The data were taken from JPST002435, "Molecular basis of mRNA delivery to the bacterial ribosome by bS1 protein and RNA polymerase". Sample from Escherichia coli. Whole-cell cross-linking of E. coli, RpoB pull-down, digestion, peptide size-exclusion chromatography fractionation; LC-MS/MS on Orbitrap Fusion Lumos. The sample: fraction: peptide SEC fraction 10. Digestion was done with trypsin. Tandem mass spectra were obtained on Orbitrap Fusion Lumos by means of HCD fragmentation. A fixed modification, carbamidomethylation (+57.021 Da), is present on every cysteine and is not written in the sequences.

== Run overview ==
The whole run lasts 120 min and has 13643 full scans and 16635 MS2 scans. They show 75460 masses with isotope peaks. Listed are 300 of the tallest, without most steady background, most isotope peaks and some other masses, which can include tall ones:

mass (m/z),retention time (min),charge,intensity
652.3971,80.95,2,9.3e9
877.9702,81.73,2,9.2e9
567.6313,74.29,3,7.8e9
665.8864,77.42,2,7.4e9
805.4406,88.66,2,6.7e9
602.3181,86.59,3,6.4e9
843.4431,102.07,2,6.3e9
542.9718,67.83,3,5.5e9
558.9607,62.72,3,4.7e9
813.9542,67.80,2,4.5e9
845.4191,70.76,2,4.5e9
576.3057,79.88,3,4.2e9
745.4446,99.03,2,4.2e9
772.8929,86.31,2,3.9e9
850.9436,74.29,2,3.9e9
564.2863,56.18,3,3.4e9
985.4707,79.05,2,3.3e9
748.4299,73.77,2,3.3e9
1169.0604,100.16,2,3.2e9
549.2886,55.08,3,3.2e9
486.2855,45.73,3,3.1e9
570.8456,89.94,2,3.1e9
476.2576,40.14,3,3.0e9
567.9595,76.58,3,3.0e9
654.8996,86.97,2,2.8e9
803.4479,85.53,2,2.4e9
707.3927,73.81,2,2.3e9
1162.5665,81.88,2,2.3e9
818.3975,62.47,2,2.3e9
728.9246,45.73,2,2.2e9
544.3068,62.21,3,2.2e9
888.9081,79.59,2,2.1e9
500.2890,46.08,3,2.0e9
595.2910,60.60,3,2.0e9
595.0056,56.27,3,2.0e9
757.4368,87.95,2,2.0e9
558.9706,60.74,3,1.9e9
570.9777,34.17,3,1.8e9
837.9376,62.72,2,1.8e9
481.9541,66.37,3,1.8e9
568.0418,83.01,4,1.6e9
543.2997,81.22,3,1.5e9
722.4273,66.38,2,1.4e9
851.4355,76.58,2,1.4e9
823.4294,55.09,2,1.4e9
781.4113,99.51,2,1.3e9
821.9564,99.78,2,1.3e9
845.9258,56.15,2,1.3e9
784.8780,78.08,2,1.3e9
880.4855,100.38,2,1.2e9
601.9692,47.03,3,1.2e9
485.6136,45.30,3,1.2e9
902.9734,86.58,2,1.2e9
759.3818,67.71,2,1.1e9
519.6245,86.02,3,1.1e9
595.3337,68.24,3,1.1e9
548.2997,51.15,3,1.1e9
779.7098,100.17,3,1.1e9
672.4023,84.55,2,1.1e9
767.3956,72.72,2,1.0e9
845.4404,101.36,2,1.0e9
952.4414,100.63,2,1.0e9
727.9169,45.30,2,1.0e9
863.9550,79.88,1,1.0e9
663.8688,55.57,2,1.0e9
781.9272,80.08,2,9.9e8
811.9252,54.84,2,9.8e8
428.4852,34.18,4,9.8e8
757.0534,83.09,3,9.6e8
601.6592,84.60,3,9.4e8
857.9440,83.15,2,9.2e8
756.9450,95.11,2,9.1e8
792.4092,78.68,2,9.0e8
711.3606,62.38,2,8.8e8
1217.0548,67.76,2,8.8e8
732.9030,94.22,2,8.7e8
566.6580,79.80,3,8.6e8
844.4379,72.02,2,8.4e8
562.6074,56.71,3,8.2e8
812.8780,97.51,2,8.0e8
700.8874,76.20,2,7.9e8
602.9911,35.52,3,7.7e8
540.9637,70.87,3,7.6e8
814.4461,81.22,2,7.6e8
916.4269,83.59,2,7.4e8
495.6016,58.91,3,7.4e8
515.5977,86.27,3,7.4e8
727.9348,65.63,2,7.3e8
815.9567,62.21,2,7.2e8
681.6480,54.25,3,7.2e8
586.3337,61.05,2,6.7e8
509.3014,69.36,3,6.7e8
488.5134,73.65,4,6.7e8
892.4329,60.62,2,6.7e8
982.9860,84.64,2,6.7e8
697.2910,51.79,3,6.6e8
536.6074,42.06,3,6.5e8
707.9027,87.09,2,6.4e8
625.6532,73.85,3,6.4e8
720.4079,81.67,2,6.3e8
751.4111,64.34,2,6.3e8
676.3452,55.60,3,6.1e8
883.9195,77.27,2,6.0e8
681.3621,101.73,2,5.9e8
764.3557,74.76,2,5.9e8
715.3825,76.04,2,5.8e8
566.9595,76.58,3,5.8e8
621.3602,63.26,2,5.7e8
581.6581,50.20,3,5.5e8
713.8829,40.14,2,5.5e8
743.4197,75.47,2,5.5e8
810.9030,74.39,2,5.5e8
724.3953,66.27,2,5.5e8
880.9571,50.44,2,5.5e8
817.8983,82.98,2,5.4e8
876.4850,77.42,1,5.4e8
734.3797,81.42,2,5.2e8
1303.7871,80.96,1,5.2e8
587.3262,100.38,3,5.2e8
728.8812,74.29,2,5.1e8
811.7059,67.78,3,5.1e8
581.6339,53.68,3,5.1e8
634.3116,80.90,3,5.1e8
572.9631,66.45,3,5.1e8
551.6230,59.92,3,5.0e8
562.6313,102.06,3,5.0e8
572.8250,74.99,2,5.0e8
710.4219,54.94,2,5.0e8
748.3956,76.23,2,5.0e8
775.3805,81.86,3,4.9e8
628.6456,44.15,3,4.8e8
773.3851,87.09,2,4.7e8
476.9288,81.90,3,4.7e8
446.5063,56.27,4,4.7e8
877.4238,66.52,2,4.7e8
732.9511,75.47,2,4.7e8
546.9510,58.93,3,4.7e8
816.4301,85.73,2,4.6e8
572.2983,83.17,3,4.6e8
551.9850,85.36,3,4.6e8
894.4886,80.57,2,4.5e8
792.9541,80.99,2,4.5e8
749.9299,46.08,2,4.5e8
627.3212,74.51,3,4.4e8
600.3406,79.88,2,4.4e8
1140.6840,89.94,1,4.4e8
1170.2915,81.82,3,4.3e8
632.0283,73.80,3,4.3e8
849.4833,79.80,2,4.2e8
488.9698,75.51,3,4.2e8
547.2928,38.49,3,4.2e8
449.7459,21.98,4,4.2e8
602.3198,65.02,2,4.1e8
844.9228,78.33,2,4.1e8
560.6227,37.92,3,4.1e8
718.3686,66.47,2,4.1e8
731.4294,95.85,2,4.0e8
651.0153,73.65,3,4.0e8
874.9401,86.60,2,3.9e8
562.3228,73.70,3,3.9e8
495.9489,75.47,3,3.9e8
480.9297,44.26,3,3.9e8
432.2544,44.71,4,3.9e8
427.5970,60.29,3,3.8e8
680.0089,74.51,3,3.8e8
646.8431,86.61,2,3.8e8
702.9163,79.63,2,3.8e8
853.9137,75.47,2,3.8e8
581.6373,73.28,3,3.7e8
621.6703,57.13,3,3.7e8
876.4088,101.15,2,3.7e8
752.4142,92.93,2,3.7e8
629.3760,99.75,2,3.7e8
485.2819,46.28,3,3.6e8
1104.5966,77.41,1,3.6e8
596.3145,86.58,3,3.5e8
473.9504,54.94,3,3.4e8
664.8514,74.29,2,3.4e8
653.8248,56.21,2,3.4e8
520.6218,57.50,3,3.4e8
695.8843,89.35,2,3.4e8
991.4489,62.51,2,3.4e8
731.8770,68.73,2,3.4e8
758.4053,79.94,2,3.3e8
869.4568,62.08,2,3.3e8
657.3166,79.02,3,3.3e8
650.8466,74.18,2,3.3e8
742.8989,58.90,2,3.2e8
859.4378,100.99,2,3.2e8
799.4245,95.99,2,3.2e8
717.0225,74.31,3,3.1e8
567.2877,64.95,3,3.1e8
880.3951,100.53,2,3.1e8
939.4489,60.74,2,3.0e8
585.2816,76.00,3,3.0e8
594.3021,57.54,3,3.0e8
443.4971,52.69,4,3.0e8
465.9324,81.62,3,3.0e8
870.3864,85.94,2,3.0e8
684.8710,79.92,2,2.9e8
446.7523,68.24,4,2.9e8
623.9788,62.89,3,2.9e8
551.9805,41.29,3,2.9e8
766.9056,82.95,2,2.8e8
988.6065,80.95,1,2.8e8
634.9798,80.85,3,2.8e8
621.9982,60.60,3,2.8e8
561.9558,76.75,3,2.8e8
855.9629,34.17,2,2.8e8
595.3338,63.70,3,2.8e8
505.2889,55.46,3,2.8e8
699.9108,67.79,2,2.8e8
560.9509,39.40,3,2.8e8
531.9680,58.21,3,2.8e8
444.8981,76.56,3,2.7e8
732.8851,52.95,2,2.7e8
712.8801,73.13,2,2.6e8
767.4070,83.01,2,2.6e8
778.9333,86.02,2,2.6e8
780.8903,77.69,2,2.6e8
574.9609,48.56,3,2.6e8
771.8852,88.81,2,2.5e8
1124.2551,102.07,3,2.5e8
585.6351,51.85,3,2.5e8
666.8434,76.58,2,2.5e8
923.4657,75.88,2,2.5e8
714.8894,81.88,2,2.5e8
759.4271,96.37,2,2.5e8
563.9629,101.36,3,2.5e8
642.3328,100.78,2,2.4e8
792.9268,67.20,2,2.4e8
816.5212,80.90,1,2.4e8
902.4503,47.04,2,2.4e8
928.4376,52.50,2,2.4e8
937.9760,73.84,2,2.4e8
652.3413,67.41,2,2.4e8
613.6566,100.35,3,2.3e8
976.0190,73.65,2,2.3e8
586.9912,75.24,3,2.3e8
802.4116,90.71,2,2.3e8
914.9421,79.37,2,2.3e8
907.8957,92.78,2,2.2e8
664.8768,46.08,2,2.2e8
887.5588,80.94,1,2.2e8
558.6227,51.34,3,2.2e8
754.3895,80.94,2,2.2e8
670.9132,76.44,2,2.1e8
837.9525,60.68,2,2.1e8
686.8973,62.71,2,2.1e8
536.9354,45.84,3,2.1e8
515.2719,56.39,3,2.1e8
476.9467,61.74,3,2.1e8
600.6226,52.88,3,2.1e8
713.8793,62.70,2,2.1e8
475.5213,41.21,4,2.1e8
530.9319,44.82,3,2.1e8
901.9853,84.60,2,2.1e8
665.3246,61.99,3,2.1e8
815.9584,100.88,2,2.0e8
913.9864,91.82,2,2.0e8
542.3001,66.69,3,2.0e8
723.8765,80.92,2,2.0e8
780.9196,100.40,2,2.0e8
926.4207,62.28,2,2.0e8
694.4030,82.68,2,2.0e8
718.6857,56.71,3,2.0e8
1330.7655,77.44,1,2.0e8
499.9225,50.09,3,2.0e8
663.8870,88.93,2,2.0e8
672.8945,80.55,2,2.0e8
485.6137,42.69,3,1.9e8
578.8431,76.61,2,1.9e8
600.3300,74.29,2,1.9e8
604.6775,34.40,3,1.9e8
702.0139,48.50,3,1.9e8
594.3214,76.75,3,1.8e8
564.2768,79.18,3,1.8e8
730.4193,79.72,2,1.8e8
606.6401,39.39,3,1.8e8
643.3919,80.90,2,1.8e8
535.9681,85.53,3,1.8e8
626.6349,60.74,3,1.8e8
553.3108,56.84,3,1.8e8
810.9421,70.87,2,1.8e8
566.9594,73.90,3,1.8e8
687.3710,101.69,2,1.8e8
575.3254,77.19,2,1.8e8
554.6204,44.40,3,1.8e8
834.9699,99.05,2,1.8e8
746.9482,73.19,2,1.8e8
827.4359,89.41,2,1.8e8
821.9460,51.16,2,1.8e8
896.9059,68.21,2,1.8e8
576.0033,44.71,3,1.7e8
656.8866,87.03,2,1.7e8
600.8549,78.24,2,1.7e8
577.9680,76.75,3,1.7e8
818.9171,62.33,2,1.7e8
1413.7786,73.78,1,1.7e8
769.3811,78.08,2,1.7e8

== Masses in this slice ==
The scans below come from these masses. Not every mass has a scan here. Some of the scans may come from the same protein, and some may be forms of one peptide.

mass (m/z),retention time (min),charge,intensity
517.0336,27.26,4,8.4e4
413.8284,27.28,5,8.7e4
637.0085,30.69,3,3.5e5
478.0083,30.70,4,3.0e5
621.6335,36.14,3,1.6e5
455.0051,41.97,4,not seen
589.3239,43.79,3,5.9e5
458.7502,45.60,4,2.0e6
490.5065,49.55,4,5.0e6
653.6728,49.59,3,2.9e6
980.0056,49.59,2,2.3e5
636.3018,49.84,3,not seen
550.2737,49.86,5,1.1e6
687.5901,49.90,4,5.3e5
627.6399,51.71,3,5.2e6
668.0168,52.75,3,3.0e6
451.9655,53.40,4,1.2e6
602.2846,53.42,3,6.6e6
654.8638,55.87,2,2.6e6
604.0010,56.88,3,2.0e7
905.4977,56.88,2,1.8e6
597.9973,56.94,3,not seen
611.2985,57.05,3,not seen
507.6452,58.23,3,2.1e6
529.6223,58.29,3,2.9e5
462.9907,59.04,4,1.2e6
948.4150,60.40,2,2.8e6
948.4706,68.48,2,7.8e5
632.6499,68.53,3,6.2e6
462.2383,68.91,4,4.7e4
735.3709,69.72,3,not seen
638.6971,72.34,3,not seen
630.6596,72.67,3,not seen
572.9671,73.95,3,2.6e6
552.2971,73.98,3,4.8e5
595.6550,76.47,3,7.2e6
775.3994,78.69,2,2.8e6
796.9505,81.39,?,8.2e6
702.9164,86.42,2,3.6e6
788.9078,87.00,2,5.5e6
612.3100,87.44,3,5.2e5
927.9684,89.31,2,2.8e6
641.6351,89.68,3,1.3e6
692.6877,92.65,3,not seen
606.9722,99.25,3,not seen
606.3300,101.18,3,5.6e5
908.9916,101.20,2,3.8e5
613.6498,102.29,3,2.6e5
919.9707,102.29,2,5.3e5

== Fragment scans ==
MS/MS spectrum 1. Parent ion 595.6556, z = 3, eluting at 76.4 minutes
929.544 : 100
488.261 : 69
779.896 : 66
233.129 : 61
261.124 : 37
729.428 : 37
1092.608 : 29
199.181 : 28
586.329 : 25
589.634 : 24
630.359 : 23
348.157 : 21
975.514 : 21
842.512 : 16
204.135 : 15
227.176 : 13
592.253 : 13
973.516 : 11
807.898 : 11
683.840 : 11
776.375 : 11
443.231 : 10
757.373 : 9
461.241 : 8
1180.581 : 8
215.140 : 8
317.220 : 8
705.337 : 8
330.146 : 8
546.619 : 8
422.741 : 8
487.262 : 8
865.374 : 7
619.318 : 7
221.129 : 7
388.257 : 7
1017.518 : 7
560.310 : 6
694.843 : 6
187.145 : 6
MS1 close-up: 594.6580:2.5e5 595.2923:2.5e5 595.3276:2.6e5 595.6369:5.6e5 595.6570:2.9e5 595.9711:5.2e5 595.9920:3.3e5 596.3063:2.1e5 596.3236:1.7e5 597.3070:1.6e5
Rank 1: LIAVAHYLQALECQR [confident]
Assigned peaks: 199.181 is a2, 227.176 is b2, 592.253 is y4, 694.843 is y11++, 705.337 is y5, 776.375 is y6, 779.896 is y13++, 1017.518 is y8, 1180.581 is y9

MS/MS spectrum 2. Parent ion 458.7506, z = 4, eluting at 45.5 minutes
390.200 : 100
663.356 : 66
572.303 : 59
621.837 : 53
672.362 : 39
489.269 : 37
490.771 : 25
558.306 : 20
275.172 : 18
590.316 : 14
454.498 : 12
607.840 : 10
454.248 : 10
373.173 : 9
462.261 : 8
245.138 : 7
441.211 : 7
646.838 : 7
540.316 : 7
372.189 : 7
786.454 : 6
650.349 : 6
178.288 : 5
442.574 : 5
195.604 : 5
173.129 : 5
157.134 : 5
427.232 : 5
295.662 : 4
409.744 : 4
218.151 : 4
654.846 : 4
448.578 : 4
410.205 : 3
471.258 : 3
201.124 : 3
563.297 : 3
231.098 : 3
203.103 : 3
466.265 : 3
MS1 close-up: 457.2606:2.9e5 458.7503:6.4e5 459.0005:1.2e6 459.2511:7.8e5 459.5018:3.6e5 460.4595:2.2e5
Rank 1: KPSNLFVHGYVTVNGAK as its M+1 isotope [fairly confident]
Assigned peaks: 201.124 is y2-NH3, 218.151 is y2, 275.172 is y3, 372.189 is y4-NH3, 410.205 is b4-NH3, 427.232 is b4, 448.578 is b12+++, 454.248 is precursor-NH3++++, 454.498 is precursor-NH3++++ iso1, 462.261 is b8++, 471.258 is y5-NH3, 490.771 is b9++, 540.316 is b5, 563.297 is b10-H2O++, 572.303 is b10++, 621.837 is b11++, 663.356 is b12-H2O++, 672.362 is b12++, 786.454 is b7

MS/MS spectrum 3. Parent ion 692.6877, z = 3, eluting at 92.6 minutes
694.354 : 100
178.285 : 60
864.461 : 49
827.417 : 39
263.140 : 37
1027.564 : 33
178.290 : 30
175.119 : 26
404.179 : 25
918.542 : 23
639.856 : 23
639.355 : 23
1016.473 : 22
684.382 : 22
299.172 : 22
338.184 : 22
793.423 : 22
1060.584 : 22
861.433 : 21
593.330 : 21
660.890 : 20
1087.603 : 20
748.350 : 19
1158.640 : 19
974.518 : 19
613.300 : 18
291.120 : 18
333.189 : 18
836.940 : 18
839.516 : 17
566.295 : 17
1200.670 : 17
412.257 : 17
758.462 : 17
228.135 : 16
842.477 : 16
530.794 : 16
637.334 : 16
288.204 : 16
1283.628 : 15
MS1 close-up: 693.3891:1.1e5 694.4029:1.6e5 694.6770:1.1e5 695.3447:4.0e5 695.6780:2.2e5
Rank 1: SSQTPWTLDPVAVGALDYR [confident]
Assigned peaks: 175.119 is y1, 228.135 is internal AVG, 299.172 is internal AVGA, 338.184 is y2, 404.179 is b4, 530.794 is y10++, 566.295 is y4, 613.300 is internal PWTLD, 637.334 is y5, 694.354 is y6, 793.423 is y7, 836.940 is y15++, 864.461 is y8, 1016.473 is b9, 1060.584 is y10, 1283.628 is b12

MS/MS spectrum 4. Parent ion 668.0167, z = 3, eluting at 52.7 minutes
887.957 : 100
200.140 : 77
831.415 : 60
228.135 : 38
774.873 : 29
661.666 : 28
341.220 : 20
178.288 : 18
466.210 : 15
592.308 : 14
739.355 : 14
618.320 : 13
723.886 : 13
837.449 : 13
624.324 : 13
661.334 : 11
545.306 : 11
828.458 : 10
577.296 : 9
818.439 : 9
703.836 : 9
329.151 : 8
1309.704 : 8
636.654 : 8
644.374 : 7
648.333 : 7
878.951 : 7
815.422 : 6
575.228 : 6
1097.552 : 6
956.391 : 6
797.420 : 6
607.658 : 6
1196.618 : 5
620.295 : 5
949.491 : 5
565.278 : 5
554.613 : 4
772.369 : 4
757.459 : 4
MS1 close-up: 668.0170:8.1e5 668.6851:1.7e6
Rank 1: NIILAAHTTHDHIVHFY [confident]
Assigned peaks: 200.140 is a2, 228.135 is b2, 329.151 is y2, 341.220 is b3, 466.210 is y3, 554.613 is y14+++, 565.278 is y4, 592.308 is y15+++, 703.836 is y11++, 739.355 is y12++, 774.873 is y13++, 815.422 is y6, 831.415 is y14++, 837.449 is b15++, 878.951 is y15-H2O++, 887.957 is y15++

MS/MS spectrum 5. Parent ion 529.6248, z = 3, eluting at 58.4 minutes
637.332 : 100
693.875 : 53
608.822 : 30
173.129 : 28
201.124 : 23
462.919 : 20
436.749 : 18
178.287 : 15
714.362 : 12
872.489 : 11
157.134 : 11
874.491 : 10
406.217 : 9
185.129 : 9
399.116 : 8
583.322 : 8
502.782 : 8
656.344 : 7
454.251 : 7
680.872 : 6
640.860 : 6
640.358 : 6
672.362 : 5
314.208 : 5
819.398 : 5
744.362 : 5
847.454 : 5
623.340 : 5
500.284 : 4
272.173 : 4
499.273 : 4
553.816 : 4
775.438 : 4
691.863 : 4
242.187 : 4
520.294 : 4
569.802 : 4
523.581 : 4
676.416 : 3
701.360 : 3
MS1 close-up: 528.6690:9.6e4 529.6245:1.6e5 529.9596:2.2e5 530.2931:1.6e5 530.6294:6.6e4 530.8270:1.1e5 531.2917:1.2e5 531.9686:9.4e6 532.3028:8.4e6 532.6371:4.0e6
Rank 1: SLIGPDGE(+14.02)QYKLPR [doubtful]
Assigned peaks: 173.129 is a2, 201.124 is b2, 242.187 is internal KL, 272.173 is y2, 314.208 is b3, 462.919 is y12+++, 502.782 is y8++, 608.822 is y10++, 637.332 is y11++, 676.416 is y5, 693.875 is y12++

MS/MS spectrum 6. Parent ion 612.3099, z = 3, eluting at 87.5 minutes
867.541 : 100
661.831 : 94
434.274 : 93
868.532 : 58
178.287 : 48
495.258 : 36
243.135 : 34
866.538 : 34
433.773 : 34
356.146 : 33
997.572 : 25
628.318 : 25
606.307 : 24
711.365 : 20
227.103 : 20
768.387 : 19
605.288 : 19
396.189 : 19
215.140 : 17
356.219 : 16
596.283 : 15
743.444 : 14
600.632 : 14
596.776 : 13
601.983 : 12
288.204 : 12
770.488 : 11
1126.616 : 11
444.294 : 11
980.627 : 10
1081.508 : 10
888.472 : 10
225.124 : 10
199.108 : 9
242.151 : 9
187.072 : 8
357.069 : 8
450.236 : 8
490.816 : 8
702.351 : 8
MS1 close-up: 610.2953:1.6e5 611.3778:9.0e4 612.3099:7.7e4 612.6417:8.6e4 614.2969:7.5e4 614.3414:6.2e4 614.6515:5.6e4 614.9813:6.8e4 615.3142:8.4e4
Rank 1: EGLNELQYFISTHGAR [tentative]
Assigned peaks: 187.072 is b2, 396.189 is b4-H2O, 606.307 is precursor-H2O+++, 628.318 is y6, 711.365 is y12++, 768.387 is y13++, 888.472 is y8

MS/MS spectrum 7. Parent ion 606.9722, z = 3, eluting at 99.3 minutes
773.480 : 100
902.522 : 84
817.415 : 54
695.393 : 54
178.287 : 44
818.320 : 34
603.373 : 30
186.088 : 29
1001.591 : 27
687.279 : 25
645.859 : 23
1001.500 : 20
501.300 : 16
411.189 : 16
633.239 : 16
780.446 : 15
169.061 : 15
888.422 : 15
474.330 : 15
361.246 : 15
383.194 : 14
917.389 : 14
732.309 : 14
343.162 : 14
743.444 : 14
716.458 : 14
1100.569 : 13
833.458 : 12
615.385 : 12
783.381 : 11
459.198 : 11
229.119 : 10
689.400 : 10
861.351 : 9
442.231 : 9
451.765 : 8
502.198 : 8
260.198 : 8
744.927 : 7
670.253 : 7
Rank 1: ANPDMSAMVEGIELTLK [confident]
Assigned peaks: 169.061 is b2-NH3, 186.088 is b2, 229.119 is internal VE, 260.198 is y2, 361.246 is y3, 451.765 is y8++, 474.330 is y4, 501.300 is y9++, 502.198 is internal PDMSA, 603.373 is y5, 633.239 is internal PDMSAM, 645.859 is y12++, 670.253 is b7-NH3, 687.279 is b7, 716.458 is y6, 773.480 is y7, 817.415 is y15++, 818.320 is b8, 902.522 is y8, 917.389 is b9, 1001.591 is y9

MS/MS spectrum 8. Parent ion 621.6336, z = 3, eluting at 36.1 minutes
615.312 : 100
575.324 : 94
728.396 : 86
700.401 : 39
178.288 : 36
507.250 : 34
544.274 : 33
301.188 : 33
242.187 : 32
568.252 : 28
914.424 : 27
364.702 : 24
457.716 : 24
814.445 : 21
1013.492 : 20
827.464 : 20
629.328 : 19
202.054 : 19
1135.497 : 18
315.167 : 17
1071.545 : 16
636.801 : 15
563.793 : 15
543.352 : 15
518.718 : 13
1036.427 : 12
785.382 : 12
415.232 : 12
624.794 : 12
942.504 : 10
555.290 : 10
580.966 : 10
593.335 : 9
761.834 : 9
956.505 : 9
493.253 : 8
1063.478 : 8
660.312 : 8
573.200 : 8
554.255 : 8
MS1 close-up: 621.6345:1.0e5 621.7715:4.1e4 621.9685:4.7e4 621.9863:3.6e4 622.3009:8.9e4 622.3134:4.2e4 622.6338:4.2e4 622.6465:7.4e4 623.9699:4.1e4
Rank 1: CELIVVIDCHMTSSAK [doubtful]; CELIVIVDCHMTSSAK [doubtful]
The peaks leave doubt about the order of one residue pair.
Assigned peaks (top candidate): 518.718 is y9++, 615.312 is b5, 624.794 is y11++, 827.464 is b7, 942.504 is b8, 1036.427 is y9

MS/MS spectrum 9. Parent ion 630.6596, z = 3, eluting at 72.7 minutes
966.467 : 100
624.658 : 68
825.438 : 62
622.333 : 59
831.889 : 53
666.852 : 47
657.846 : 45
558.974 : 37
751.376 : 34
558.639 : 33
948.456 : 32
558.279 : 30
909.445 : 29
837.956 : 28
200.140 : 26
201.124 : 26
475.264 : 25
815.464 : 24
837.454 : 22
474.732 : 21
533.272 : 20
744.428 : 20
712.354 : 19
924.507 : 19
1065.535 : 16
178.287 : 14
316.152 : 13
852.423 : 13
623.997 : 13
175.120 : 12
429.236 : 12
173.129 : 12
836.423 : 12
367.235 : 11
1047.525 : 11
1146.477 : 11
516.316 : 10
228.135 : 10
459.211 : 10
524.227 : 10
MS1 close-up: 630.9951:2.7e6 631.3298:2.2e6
Rank 1: VTDIEPGLVGGTEFSNVR [confident]
Assigned peaks: 173.129 is a2, 175.120 is y1, 201.124 is b2, 316.152 is b3, 367.235 is internal PGLV, 429.236 is b4, 459.211 is internal TDIE, 474.732 is y9-H2O++, 475.264 is y4, 533.272 is y10++, 558.279 is b5, 622.333 is y5, 624.658 is precursor-H2O+++, 657.846 is y13-H2O++, 666.852 is y13++, 712.354 is b7, 751.376 is y6, 825.438 is b8, 836.423 is y16-H2O++, 852.423 is y7, 909.445 is y8, 924.507 is b9, 948.456 is y9-H2O, 966.467 is y9, 1047.525 is y10-H2O, 1065.535 is y10

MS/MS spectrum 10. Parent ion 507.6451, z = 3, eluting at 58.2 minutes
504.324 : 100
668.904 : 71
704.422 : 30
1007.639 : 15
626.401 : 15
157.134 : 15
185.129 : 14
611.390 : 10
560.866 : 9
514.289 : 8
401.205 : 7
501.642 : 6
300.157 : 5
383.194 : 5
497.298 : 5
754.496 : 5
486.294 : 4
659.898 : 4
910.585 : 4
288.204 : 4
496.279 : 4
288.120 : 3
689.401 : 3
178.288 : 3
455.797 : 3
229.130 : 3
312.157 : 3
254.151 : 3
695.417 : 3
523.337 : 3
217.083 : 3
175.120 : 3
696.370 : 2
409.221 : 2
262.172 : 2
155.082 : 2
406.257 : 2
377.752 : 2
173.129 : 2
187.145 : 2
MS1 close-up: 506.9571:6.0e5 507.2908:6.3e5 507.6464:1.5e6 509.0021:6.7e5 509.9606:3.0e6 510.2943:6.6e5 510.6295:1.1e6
Rank 1: LADTLPGVKPQLIR [confident]
Assigned peaks: 155.082 is internal PG, 157.134 is a2, 175.120 is y1, 185.129 is b2, 217.083 is internal DT, 254.151 is internal PGV, 288.120 is internal ADT, 288.204 is y2, 300.157 is b3, 377.752 is y6++, 383.194 is b4-H2O, 401.205 is b4, 455.797 is y8++, 486.294 is a5, 496.279 is b5-H2O, 501.642 is precursor-H2O+++, 504.324 is y9++, 514.289 is b5, 560.866 is y10++, 611.390 is y11++, 626.401 is y5, 659.898 is y12-H2O++, 668.904 is y12++, 695.417 is y13-H2O++, 704.422 is y13++, 754.496 is y6, 910.585 is y8, 1007.639 is y9

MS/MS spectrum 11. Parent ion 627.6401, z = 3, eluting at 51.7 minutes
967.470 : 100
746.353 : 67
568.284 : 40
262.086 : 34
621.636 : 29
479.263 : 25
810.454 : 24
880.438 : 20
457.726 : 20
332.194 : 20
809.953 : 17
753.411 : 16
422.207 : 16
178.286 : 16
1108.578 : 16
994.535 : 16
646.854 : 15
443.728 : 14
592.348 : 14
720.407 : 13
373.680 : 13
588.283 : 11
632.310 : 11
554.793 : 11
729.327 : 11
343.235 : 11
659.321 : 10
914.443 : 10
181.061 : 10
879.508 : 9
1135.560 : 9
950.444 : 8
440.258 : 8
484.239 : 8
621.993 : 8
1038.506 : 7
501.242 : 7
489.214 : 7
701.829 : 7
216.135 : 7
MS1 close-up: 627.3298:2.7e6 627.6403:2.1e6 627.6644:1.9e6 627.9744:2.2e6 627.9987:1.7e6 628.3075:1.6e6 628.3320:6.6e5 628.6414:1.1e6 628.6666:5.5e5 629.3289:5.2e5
Rank 1: SKVDMANPASCQLFGQK [confident]
Assigned peaks: 216.135 is b2, 332.194 is y3, 373.680 is b7++, 422.207 is b8++, 457.726 is b9++, 479.263 is y4, 484.239 is y8++, 501.242 is b10++, 568.284 is y10++, 592.348 is y5, 621.636 is precursor-H2O+++, 632.310 is b6, 701.829 is b13++, 720.407 is y6, 729.327 is b7-NH3, 746.353 is b7, 880.438 is y7, 914.443 is b9, 950.444 is y8-NH3, 967.470 is y8, 1038.506 is y9, 1135.560 is y10
Likely interfering peptide: NM(+15.99)INVALNNGTLQHPVK (3+, m/z 627.00): 262.086 is b2, 343.235 is y3, 489.214 is b4, 588.283 is b5, 659.321 is b6, 879.508 is y8

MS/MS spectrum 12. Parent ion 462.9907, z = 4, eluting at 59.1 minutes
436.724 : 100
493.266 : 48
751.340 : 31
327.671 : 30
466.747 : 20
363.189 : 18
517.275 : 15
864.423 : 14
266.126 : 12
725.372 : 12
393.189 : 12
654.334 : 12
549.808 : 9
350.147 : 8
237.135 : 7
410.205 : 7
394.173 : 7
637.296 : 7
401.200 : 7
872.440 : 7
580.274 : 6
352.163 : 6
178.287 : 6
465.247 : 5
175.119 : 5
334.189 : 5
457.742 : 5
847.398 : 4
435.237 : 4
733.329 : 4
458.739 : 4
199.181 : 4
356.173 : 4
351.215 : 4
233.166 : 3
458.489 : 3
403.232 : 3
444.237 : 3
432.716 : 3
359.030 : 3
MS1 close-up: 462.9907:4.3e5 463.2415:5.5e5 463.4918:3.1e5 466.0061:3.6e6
Rank 1: VHDLDGNLIFAHNLDR [confident]
Assigned peaks: 175.119 is y1, 237.135 is b2, 327.671 is y5++, 352.163 is b3, 356.173 is internal FAH, 363.189 is y6++, 403.232 is y3, 432.716 is b8++, 436.724 is y7++, 458.489 is precursor-H2O++++, 458.739 is precursor-NH3++++, 465.247 is b4, 493.266 is y8++, 517.275 is y4, 549.808 is y9++, 580.274 is b5, 637.296 is b6, 654.334 is y5, 725.372 is y6, 733.329 is b7-H2O, 751.340 is b7, 847.398 is b8-NH3, 864.423 is b8, 872.440 is y7

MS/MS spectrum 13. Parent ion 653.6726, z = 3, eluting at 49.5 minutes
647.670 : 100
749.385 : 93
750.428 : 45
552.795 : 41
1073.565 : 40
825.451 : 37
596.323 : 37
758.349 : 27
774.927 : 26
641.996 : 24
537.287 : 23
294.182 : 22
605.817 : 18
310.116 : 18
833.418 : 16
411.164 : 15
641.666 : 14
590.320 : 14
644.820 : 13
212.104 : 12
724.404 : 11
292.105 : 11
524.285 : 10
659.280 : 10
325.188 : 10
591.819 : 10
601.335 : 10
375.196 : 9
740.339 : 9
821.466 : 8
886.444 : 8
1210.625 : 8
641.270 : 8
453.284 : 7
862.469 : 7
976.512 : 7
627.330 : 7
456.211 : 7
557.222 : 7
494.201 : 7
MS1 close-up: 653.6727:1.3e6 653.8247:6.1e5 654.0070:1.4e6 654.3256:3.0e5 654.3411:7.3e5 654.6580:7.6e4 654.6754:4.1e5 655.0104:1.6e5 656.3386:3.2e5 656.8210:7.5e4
Rank 1: GDHTTFVKPNIPATGEFK [confident]
Assigned peaks: 212.104 is internal PN, 292.105 is b3-H2O, 294.182 is y2, 310.116 is b3, 325.188 is internal PNI, 375.196 is y7++, 411.164 is b4, 453.284 is internal KPNI, 456.211 is internal PATGE, 494.201 is b5-H2O, 537.287 is y10++, 596.323 is y16+++, 601.335 is y11++, 605.817 is b11++, 641.270 is b6-H2O, 647.670 is precursor-H2O+++, 659.280 is b6, 724.404 is y13++, 740.339 is b7-H2O, 749.385 is y7, 758.349 is b7, 774.927 is y14++, 825.451 is y15++, 833.418 is b16++, 862.469 is y8, 886.444 is b8, 976.512 is y9, 1073.565 is y10, 1210.625 is b11

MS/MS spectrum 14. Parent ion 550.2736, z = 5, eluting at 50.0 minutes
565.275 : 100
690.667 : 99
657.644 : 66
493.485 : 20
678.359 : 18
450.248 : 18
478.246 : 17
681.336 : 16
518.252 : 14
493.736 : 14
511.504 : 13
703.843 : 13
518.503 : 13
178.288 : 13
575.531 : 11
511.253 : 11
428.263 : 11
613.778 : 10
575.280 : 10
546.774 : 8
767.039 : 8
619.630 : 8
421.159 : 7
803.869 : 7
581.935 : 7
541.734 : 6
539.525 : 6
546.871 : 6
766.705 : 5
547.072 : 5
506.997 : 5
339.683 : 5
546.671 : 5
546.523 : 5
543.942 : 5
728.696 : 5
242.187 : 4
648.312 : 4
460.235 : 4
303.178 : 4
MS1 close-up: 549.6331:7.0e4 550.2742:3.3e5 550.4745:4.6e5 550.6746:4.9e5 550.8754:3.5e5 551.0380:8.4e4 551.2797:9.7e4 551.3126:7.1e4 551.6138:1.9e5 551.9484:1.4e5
Rank 1: VRGDYGGYKDDSGVHHLNVLDFQR [fairly confident]
Assigned peaks: 303.178 is y2, 339.683 is y5++, 450.248 is y3, 546.671 is precursor-H2O^5, 546.871 is precursor-NH3^5, 547.072 is precursor-NH3^5 iso1, 565.275 is y4, 581.935 is b16+++, 613.778 is b11++, 619.630 is b17+++, 648.312 is b6, 657.644 is b18+++, 678.359 is y5, 690.667 is b19+++, 766.705 is b21+++, 767.039 is b21+++ iso1, 803.869 is b15++

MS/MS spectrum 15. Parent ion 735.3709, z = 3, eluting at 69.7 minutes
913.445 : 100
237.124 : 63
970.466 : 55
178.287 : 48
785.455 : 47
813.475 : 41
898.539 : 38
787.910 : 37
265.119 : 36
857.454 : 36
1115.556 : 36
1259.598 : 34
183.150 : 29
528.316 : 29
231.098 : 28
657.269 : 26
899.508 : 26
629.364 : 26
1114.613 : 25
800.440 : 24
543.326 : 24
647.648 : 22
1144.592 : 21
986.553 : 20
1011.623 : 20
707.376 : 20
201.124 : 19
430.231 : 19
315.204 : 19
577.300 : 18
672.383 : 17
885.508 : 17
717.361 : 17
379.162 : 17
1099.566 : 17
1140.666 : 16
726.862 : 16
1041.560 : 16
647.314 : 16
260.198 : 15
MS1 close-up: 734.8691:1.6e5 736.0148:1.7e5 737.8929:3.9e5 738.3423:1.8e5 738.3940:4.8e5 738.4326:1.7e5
Rank 1: ETWNVPHQAQGVTFASIYR [tentative]
Assigned peaks: 231.098 is b2, 787.910 is y14++, 857.454 is y7

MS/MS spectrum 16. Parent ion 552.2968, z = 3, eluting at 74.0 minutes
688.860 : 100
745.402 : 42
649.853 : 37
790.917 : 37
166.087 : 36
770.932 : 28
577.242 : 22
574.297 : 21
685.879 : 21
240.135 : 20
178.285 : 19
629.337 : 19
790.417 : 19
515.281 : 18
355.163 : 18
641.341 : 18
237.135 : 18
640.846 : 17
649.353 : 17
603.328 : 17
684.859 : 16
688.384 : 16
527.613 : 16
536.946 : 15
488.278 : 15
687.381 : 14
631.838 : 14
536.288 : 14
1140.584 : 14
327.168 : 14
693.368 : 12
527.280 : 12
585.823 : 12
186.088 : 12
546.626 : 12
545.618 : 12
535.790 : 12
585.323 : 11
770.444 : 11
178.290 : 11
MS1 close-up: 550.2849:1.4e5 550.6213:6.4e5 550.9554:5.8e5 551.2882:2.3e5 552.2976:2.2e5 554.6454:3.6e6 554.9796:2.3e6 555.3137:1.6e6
Rank 1: VHFISALHGSGVGNLF [fairly confident]
Assigned peaks: 166.087 is y1, 237.135 is b2, 527.280 is y11-H2O++, 536.288 is y11++, 546.626 is precursor-NH3+++, 603.328 is b12++, 631.838 is b13++, 688.860 is b14++, 745.402 is b15++, 1140.584 is y12-H2O

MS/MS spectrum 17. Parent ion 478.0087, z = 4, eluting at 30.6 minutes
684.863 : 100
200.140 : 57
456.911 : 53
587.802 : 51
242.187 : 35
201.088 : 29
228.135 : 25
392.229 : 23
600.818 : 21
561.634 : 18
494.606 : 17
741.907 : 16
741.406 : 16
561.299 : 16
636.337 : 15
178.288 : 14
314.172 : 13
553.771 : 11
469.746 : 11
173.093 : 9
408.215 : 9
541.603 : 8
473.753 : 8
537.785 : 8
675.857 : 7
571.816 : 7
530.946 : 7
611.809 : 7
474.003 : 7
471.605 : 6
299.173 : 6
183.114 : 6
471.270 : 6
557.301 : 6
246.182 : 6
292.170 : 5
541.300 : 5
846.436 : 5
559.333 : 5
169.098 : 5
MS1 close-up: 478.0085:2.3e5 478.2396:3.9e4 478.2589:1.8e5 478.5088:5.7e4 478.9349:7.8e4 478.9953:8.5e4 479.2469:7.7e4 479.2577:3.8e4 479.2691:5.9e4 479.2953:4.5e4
Rank 1: NLAELPASAAHSHQHVVK [fairly confident]
Assigned peaks: 169.098 is internal PA, 173.093 is internal AE-CO, 200.140 is a2, 201.088 is internal AE, 228.135 is b2, 246.182 is y2, 299.173 is b3, 314.172 is internal LAE, 456.911 is y13+++, 473.753 is precursor-NH3++++, 474.003 is precursor-NH3++++ iso1, 494.606 is y14+++, 541.300 is b5, 557.301 is y10++, 561.299 is y16+++, 561.634 is y16+++ iso1, 600.818 is y11++, 636.337 is y12++, 675.857 is y13-H2O++, 684.863 is y13++, 741.406 is y14++, 741.907 is y14++ iso1

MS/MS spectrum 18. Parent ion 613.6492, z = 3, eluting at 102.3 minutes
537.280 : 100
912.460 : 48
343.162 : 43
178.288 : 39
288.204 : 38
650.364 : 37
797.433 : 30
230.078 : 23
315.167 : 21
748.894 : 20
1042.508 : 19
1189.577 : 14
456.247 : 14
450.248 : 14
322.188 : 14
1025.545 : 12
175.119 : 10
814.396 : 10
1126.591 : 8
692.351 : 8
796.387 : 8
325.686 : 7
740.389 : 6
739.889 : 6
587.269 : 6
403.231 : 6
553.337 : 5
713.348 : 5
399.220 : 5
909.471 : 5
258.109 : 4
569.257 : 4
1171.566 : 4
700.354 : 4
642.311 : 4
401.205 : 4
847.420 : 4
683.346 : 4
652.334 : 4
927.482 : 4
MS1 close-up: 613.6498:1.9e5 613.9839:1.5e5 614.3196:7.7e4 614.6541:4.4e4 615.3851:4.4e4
Rank 1: DGGIIGEATLDFISQFR [confident]
Assigned peaks: 175.119 is y1, 230.078 is b3, 258.109 is internal GEA, 315.167 is a4, 322.188 is y2, 325.686 is y5++, 343.162 is b4, 399.220 is y6++, 401.205 is internal ATLD, 450.248 is y3, 456.247 is b5, 537.280 is y4, 642.311 is b7, 650.364 is y5, 683.346 is y12-H2O++, 692.351 is y12++, 713.348 is b8, 739.889 is y13-H2O++, 740.389 is y13-H2O++ iso1, 748.894 is y13++, 796.387 is b9-H2O, 797.433 is y6, 814.396 is b9, 909.471 is b10-H2O, 912.460 is y7, 927.482 is b10, 1025.545 is y8, 1042.508 is b11, 1126.591 is y9, 1171.566 is b12-H2O, 1189.577 is b12

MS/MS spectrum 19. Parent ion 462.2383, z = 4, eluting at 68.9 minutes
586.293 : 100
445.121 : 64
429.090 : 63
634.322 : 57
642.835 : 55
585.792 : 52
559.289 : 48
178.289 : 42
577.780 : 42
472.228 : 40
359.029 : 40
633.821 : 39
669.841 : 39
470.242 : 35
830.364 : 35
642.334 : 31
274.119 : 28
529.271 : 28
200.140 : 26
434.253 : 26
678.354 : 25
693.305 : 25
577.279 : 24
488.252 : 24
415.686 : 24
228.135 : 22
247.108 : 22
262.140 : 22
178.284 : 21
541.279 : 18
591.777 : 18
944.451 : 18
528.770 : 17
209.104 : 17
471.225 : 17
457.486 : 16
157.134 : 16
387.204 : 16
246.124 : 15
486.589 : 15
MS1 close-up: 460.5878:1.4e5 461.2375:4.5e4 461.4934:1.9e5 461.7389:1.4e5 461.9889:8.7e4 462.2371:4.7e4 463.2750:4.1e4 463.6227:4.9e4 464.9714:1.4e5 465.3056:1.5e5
Rank 1: QYISALNIIHYMHDK [confident]
Assigned peaks: 262.140 is y2, 274.119 is b2-H2O, 387.204 is b3-H2O, 415.686 is y6++, 472.228 is y7++, 528.770 is y8++, 577.279 is y9-NH3++, 585.792 is y9++, 633.821 is y10-NH3++, 634.322 is y10-NH3++ iso1, 642.334 is y10++, 693.305 is y5, 830.364 is y6

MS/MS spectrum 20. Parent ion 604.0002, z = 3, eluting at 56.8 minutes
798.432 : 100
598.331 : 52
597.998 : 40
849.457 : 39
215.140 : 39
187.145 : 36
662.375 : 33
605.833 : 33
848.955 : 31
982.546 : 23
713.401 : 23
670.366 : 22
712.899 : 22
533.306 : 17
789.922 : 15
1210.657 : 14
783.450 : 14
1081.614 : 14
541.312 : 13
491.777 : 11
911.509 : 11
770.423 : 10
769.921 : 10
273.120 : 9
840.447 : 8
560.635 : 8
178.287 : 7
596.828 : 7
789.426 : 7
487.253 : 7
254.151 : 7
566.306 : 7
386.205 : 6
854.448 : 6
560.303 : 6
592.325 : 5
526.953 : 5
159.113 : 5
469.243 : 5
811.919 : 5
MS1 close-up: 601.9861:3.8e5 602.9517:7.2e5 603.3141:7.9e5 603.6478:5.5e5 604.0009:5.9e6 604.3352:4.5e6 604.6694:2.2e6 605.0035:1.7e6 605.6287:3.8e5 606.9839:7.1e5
Rank 1: LTGNTLEVAQLHSTLGR [confident]
Assigned peaks: 187.145 is a2, 215.140 is b2, 254.151 is b3-H2O, 273.120 is internal TGN, 386.205 is b4, 469.243 is b5-H2O, 487.253 is b5, 491.777 is y9++, 533.306 is y5, 541.312 is y10++, 566.306 is y16+++, 596.828 is y11-H2O++, 597.998 is precursor-H2O+++, 598.331 is precursor-NH3+++, 605.833 is y11++, 662.375 is y12++, 670.366 is y6, 712.899 is y13++, 713.401 is y13++ iso1, 769.921 is y14++, 770.423 is y14++ iso1, 783.450 is y7, 789.426 is y15-H2O++, 798.432 is y15++, 840.447 is y16-NH3++, 848.955 is y16++, 849.457 is y16++ iso1, 911.509 is y8, 982.546 is y9, 1081.614 is y10, 1210.657 is y11

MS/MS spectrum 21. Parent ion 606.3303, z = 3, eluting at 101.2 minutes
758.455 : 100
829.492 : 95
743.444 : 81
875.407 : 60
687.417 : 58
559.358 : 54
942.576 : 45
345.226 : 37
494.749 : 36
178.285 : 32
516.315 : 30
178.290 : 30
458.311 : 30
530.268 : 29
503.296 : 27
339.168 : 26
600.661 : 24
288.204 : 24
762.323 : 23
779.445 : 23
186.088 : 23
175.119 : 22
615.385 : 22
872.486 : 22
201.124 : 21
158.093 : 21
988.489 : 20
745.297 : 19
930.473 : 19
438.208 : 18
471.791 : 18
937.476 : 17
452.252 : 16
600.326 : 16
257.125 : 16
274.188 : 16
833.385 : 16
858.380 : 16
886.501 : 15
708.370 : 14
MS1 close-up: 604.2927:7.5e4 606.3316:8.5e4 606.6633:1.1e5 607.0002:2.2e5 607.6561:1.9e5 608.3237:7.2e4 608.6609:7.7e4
Rank 1: NAADWFGILAAQTLAVR [confident]
Assigned peaks: 158.093 is a2, 175.119 is y1, 186.088 is b2, 257.125 is b3, 274.188 is y2, 345.226 is y3, 458.311 is y4, 471.791 is y9++, 559.358 is y5, 600.326 is precursor-H2O+++, 600.661 is precursor-H2O+++ iso1, 687.417 is y6, 745.297 is b7-NH3, 758.455 is y7, 762.323 is b7, 829.492 is y8, 858.380 is b8-NH3, 875.407 is b8, 942.576 is y9, 988.489 is b9

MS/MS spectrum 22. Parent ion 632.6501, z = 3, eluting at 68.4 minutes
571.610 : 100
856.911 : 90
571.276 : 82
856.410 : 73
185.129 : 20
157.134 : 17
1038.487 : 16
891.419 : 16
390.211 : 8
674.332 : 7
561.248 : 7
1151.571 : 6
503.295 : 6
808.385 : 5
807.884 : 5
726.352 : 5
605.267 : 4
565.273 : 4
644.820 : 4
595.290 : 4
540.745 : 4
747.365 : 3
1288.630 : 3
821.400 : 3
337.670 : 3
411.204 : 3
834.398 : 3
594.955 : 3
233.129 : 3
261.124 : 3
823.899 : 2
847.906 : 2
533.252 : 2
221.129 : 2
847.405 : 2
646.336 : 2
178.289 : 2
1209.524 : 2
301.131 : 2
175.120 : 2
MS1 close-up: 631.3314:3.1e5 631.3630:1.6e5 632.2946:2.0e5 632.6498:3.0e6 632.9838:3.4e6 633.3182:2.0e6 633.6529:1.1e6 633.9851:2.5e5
Rank 1: IAPYYHLFGSDELSQR [confident]
Assigned peaks: 157.134 is a2, 175.120 is y1, 185.129 is b2, 390.211 is y3, 503.295 is y4, 561.248 is internal PYYH, 571.276 is y14+++, 571.610 is y14+++ iso1, 594.955 is y15+++, 595.290 is y15+++ iso1, 644.820 is y11++, 674.332 is internal PYYHL, 726.352 is y12++, 747.365 is y6, 807.884 is y13++, 808.385 is y13++ iso1, 821.400 is internal PYYHLF, 834.398 is y7, 847.405 is y14-H2O++, 847.906 is y14-H2O++ iso1, 856.410 is y14++, 856.911 is y14++ iso1, 891.419 is y8, 1038.487 is y9, 1151.571 is y10, 1288.630 is y11

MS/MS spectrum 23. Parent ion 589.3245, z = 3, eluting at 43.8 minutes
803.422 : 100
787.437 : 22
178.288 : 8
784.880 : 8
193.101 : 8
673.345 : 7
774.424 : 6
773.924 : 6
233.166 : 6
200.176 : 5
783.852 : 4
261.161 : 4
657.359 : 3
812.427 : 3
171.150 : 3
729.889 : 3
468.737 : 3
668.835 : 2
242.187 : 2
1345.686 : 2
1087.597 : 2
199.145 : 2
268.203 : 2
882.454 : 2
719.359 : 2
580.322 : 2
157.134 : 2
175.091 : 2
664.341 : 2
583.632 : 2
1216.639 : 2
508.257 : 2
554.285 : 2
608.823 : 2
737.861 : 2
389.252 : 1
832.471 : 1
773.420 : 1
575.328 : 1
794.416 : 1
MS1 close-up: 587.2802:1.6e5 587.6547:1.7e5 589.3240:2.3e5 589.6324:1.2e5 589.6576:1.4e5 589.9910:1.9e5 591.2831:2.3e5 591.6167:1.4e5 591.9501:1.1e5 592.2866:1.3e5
Rank 1: IVLVTGATAGFGECITR as its M+1 isotope [doubtful]; LFQAFRQADASISRR [doubtful]
The evidence is split between these peptides.
Assigned peaks (top candidate): 389.252 is y3, 1087.597 is b12, 1216.639 is b13

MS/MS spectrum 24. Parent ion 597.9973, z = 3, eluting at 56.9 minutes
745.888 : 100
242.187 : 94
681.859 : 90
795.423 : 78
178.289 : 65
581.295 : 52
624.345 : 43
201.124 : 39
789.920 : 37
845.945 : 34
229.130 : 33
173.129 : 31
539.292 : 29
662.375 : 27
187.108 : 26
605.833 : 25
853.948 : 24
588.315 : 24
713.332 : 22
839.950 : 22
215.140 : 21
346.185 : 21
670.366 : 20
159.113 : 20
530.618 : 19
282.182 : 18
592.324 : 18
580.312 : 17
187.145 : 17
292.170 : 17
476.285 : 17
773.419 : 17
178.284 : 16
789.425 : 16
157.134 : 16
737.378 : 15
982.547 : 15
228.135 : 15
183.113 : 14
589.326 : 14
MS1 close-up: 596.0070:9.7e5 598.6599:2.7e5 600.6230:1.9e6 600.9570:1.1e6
Rank 1: LTGNT(-18.01)LEVAQLHSTLGR [doubtful]
Assigned peaks: 187.145 is a2, 215.140 is b2, 592.324 is precursor-NH3+++, 605.833 is y11++, 662.375 is y12++, 670.366 is y6, 789.425 is y15++, 839.950 is y16++, 982.547 is y9

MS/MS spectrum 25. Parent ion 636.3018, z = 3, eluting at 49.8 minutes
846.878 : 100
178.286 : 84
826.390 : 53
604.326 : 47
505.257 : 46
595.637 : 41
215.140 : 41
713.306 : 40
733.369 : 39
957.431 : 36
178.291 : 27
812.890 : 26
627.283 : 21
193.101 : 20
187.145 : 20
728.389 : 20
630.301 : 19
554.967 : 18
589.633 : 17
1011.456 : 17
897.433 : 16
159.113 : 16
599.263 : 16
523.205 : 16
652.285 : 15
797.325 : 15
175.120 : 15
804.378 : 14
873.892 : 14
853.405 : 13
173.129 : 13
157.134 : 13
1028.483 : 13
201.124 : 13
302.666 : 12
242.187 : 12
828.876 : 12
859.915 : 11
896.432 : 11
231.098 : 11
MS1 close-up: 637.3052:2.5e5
Rank 1: unidentified

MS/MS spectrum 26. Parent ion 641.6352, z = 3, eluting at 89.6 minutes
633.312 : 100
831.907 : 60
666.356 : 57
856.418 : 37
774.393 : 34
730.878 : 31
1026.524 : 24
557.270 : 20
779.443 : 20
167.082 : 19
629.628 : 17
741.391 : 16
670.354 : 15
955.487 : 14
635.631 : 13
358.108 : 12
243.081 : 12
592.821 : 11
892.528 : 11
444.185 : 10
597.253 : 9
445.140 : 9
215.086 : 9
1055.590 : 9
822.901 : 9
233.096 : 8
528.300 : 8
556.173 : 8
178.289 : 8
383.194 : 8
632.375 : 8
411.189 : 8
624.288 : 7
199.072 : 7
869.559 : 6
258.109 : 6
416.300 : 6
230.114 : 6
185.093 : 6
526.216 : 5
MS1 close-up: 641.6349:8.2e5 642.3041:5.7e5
Rank 1: EMDSEFEYLFTDLRK [confident]
Assigned peaks: 233.096 is a2, 243.081 is b2-H2O, 358.108 is b3-H2O, 416.300 is y3, 445.140 is b4-H2O, 528.300 is y8++, 592.821 is y9++, 632.375 is y5, 635.631 is precursor-H2O+++, 666.356 is y10++, 730.878 is y11++, 774.393 is y12++, 779.443 is y6, 822.901 is y13-H2O++, 831.907 is y13++, 892.528 is y7, 1055.590 is y8

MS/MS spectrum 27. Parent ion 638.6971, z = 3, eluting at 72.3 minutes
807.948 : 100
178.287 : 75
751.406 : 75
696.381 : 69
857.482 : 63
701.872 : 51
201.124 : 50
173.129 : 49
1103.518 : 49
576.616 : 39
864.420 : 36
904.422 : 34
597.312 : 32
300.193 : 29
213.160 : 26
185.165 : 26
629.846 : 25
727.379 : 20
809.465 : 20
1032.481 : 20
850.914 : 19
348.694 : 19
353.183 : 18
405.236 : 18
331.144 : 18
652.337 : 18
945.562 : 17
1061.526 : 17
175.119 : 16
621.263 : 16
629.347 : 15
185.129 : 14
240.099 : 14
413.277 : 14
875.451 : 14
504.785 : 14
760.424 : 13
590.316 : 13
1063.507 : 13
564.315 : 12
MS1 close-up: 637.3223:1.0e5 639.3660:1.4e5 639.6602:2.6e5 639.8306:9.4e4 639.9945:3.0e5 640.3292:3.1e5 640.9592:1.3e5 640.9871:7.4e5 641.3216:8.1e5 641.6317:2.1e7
Rank 1: SLVIVVNKWDGLSQEVK [confident]
Assigned peaks: 173.129 is a2, 185.165 is internal LV-CO, 201.124 is b2, 213.160 is internal LV, 300.193 is b3, 413.277 is b4, 590.316 is y5, 652.337 is y11++, 701.872 is y12++, 751.406 is y13++, 760.424 is y7, 807.948 is y14++, 857.482 is y15++, 875.451 is y8, 1061.526 is y9

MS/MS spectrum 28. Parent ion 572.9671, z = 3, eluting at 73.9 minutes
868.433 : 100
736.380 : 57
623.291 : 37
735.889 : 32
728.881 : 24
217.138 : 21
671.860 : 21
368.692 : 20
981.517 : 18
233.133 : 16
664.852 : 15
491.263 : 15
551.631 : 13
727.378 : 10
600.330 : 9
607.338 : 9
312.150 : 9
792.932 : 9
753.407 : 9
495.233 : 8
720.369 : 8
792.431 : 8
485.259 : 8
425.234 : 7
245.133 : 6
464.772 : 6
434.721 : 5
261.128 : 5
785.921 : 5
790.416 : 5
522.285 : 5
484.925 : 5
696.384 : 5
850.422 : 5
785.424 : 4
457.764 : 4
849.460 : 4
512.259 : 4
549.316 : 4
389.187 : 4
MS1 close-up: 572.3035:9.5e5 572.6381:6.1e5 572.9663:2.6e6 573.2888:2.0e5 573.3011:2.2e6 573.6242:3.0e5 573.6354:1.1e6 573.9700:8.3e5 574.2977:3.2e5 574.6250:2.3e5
Rank 1: NHTAAQLIN(+0.98)GFNFLR [confident]
Assigned peaks: 312.150 is b6++, 368.692 is b7++, 425.234 is b8++, 434.721 is y7++, 491.263 is y8++, 495.233 is b5, 549.316 is y4, 623.291 is b6, 696.384 is y5, 736.380 is b7, 753.407 is y6, 849.460 is b8, 868.433 is y7, 981.517 is y8

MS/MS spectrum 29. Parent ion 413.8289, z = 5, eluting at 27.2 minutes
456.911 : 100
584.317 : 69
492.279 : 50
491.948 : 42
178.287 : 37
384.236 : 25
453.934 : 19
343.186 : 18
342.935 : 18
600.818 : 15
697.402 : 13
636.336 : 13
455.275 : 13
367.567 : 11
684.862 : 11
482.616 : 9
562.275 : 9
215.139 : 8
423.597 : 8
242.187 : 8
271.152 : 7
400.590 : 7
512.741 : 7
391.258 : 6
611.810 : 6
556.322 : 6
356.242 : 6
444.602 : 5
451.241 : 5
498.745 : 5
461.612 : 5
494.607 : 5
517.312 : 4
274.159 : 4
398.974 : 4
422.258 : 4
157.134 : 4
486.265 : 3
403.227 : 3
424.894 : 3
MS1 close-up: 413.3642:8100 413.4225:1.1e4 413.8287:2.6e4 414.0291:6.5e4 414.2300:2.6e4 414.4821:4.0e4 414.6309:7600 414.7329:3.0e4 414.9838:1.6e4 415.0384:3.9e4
Compared with scan 17, the neutral mass is about 156.10 Da heavier. Shared peaks include scan 17's y11++, y12++, y13++, y13+++ and y14+++. Shifted by that mass: scan 17's b2 to 384.236 (b3 here), b3 to 455.275 (b4 here), b5 to 697.402 (b6 here).
Rank 1: RNLAELPASAAHSHQHVVK [fairly confident]
Assigned peaks: 271.152 is b2, 356.242 is a3, 384.236 is b3, 455.275 is b4, 456.911 is y13+++, 486.265 is y8++, 494.607 is y14+++, 556.322 is a5, 584.317 is b5, 600.818 is y11++, 636.336 is y12++, 684.862 is y13++, 697.402 is b6

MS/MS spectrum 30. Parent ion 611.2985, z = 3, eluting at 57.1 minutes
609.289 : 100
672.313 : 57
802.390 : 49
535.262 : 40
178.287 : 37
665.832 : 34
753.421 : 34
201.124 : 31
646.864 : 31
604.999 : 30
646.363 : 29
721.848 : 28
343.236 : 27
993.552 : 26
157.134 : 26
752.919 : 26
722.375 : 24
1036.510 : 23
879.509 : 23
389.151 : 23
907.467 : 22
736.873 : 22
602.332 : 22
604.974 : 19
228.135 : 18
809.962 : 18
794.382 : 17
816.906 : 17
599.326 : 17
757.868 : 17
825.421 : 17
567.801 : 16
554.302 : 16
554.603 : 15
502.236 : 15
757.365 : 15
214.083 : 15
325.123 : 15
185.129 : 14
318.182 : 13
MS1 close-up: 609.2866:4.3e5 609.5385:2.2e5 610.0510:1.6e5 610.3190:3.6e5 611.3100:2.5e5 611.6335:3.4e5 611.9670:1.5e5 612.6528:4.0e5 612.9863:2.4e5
Rank 1: DICLIPASAHGTNPASAH [tentative]
Assigned peaks: 201.124 is a2, 389.151 is b3, 502.236 is b4, 535.262 is y16+++, 609.289 is y13++, 665.832 is y14++, 722.375 is y15++, 794.382 is b16-H2O++, 802.390 is y16++

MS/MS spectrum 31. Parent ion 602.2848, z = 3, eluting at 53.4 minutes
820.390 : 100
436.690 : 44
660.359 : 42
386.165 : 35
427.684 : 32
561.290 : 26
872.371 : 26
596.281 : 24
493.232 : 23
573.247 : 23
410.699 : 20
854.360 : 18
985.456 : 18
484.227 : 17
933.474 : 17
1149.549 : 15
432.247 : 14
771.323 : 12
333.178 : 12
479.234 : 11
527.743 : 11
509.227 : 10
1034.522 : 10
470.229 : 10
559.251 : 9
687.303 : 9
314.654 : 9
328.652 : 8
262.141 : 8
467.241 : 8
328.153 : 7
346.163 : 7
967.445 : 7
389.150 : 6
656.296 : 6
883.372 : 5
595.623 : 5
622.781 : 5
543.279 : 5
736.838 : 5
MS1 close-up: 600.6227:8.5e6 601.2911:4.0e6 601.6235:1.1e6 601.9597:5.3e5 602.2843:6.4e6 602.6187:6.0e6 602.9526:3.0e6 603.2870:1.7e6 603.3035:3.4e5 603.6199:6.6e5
Rank 1: HAHYFDTLCVEVADK [confident]
Assigned peaks: 262.141 is y2, 328.153 is b3-H2O, 328.652 is b5++, 333.178 is y3, 346.163 is b3, 386.165 is b6++, 389.150 is internal CVE, 410.699 is y7++, 427.684 is b7-H2O++, 432.247 is y4, 436.690 is b7++, 467.241 is y8++, 484.227 is b8-H2O++, 493.232 is b8++, 509.227 is b4, 543.279 is y5-H2O, 561.290 is y5, 573.247 is b9++, 596.281 is precursor-H2O+++, 622.781 is b10++, 656.296 is b5, 660.359 is y6, 687.303 is b11++, 736.838 is b12++, 771.323 is b6, 820.390 is y7, 854.360 is b7-H2O, 872.371 is b7, 933.474 is y8, 967.445 is b8-H2O, 985.456 is b8, 1034.522 is y9, 1149.549 is y10

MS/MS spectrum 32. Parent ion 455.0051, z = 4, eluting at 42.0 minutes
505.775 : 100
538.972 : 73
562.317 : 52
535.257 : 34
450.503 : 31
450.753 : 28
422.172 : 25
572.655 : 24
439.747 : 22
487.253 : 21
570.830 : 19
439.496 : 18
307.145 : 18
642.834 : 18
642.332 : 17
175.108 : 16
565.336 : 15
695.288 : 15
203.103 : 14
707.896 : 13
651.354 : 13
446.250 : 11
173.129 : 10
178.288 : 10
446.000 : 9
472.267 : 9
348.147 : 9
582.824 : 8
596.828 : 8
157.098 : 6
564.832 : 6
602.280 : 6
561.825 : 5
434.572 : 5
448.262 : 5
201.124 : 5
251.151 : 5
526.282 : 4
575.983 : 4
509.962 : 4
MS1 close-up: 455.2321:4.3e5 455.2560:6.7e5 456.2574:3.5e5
Rank 1: TTSILHLLAHKDPNEK [confident]
Assigned peaks: 173.129 is internal SI-CO, 175.108 is a2, 201.124 is internal SI, 203.103 is b2, 251.151 is internal LH, 434.572 is y11+++, 450.503 is precursor-H2O++++, 450.753 is precursor-NH3++++, 472.267 is y12+++, 487.253 is y4, 509.962 is y13+++, 526.282 is y9++, 538.972 is y14+++, 572.655 is y15+++, 582.824 is y10++, 602.280 is y5, 651.354 is y11++, 707.896 is y12++

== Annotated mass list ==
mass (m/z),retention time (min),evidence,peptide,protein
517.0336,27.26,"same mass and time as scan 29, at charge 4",RNLAELPASAAHSHQHVVK,yeiR
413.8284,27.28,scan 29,RNLAELPASAAHSHQHVVK,yeiR
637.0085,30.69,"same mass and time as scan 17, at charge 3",NLAELPASAAHSHQHVVK,yeiR
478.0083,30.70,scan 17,NLAELPASAAHSHQHVVK,yeiR
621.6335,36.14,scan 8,CELIVVIDCHMTSSAK (only a guess),"dmsA, if the peptide is right"
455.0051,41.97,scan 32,TTSILHLLAHKDPNEK,yeiR
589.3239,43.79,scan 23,IVLVTGATAGFGECITR as its M+1 isotope (only a guess),"ydfG, if the peptide is right"
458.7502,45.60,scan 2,KPSNLFVHGYVTVNGAK as its M+1 isotope,metG
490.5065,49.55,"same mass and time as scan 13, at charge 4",GDHTTFVKPNIPATGEFK,hybC
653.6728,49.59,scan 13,GDHTTFVKPNIPATGEFK,hybC
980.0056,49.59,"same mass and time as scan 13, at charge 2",GDHTTFVKPNIPATGEFK,hybC
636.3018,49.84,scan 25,unassigned,-
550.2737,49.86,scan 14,VRGDYGGYKDDSGVHHLNVLDFQR,menB
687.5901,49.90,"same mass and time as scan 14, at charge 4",VRGDYGGYKDDSGVHHLNVLDFQR,menB
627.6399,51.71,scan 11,SKVDMANPASCQLFGQK,tyrR
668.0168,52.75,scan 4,NIILAAHTTHDHIVHFY,hybC
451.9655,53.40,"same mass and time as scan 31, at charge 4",HAHYFDTLCVEVADK,gcvP
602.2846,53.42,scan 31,HAHYFDTLCVEVADK,gcvP
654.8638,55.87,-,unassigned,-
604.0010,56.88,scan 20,LTGNTLEVAQLHSTLGR,hybC
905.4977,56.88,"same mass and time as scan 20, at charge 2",LTGNTLEVAQLHSTLGR,hybC
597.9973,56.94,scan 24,LTGNT(-18.01)LEVAQLHSTLGR (only a guess),"hybC, if the peptide is right"
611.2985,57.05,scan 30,DICLIPASAHGTNPASAH (uncertain),"gcvP, if the peptide is right"
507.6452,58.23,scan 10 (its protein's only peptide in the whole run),LADTLPGVKPQLIR,ubiI (rests on one peptide)
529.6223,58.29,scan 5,SLIGPDGE(+14.02)QYKLPR (only a guess),"arcA, if the peptide is right"
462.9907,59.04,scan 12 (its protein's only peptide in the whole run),VHDLDGNLIFAHNLDR,yigL (rests on one peptide)
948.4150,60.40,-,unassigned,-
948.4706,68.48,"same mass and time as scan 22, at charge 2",IAPYYHLFGSDELSQR,nuoG
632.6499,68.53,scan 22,IAPYYHLFGSDELSQR,nuoG
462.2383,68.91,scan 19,QYISALNIIHYMHDK,tdcE
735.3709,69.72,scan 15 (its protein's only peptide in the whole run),ETWNVPHQAQGVTFASIYR (uncertain),"dhaR, if the peptide is right (rests on one peptide)"
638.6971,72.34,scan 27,SLVIVVNKWDGLSQEVK,der
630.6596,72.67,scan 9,VTDIEPGLVGGTEFSNVR,ydfG
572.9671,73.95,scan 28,NHTAAQLIN(+0.98)GFNFLR,tyrR
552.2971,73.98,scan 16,VHFISALHGSGVGNLF,der
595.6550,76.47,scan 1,LIAVAHYLQALECQR,hybC
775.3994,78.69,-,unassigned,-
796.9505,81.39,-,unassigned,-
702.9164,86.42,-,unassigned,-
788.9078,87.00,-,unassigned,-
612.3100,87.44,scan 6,EGLNELQYFISTHGAR (only a guess),-
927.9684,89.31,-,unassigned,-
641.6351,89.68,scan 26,EMDSEFEYLFTDLRK,tdcE
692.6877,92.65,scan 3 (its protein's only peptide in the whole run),SSQTPWTLDPVAVGALDYR,thiM (rests on one peptide)
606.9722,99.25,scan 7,ANPDMSAMVEGIELTLK,grpE
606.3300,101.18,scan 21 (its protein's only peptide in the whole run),NAADWFGILAAQTLAVR,insL1 (rests on one peptide)
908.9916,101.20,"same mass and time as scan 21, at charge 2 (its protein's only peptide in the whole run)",NAADWFGILAAQTLAVR,insL1 (rests on one peptide)
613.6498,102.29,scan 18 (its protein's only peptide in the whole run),DGGIIGEATLDFISQFR,glpR (rests on one peptide)
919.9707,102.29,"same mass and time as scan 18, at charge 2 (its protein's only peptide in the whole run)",DGGIIGEATLDFISQFR,glpR (rests on one peptide)

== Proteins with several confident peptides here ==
- Scans 1, 4, 13 and 20: 4 peptides of Hydrogenase-2 large chain (hybC, P0ACE1). These scans cover residues 93-109, 185-199, 408-424 and 453-470 of its 567 residues. Scan 24 may belong here too.
- Scans 11 and 28: 2 peptides of HTH-type transcriptional regulatory protein TyrR (tyrR, P07604). These scans cover residues 100-116 and 122-136 of its 513 residues.
- Scans 16 and 27: 2 peptides of GTPase Der (der, P0A6P6). These scans cover residues 315-331 and 350-365 of its 490 residues.
- Scans 17, 29 and 32: 3 peptides of Zinc chaperone YeiR (yeiR, P33030). These scans cover residues 16-31 and 196-214 of its 328 residues.
- Scans 19 and 26: 2 peptides of PFL-like enzyme TdcE (tdcE, P42632). These scans cover residues 133-147 and 494-508 of its 764 residues.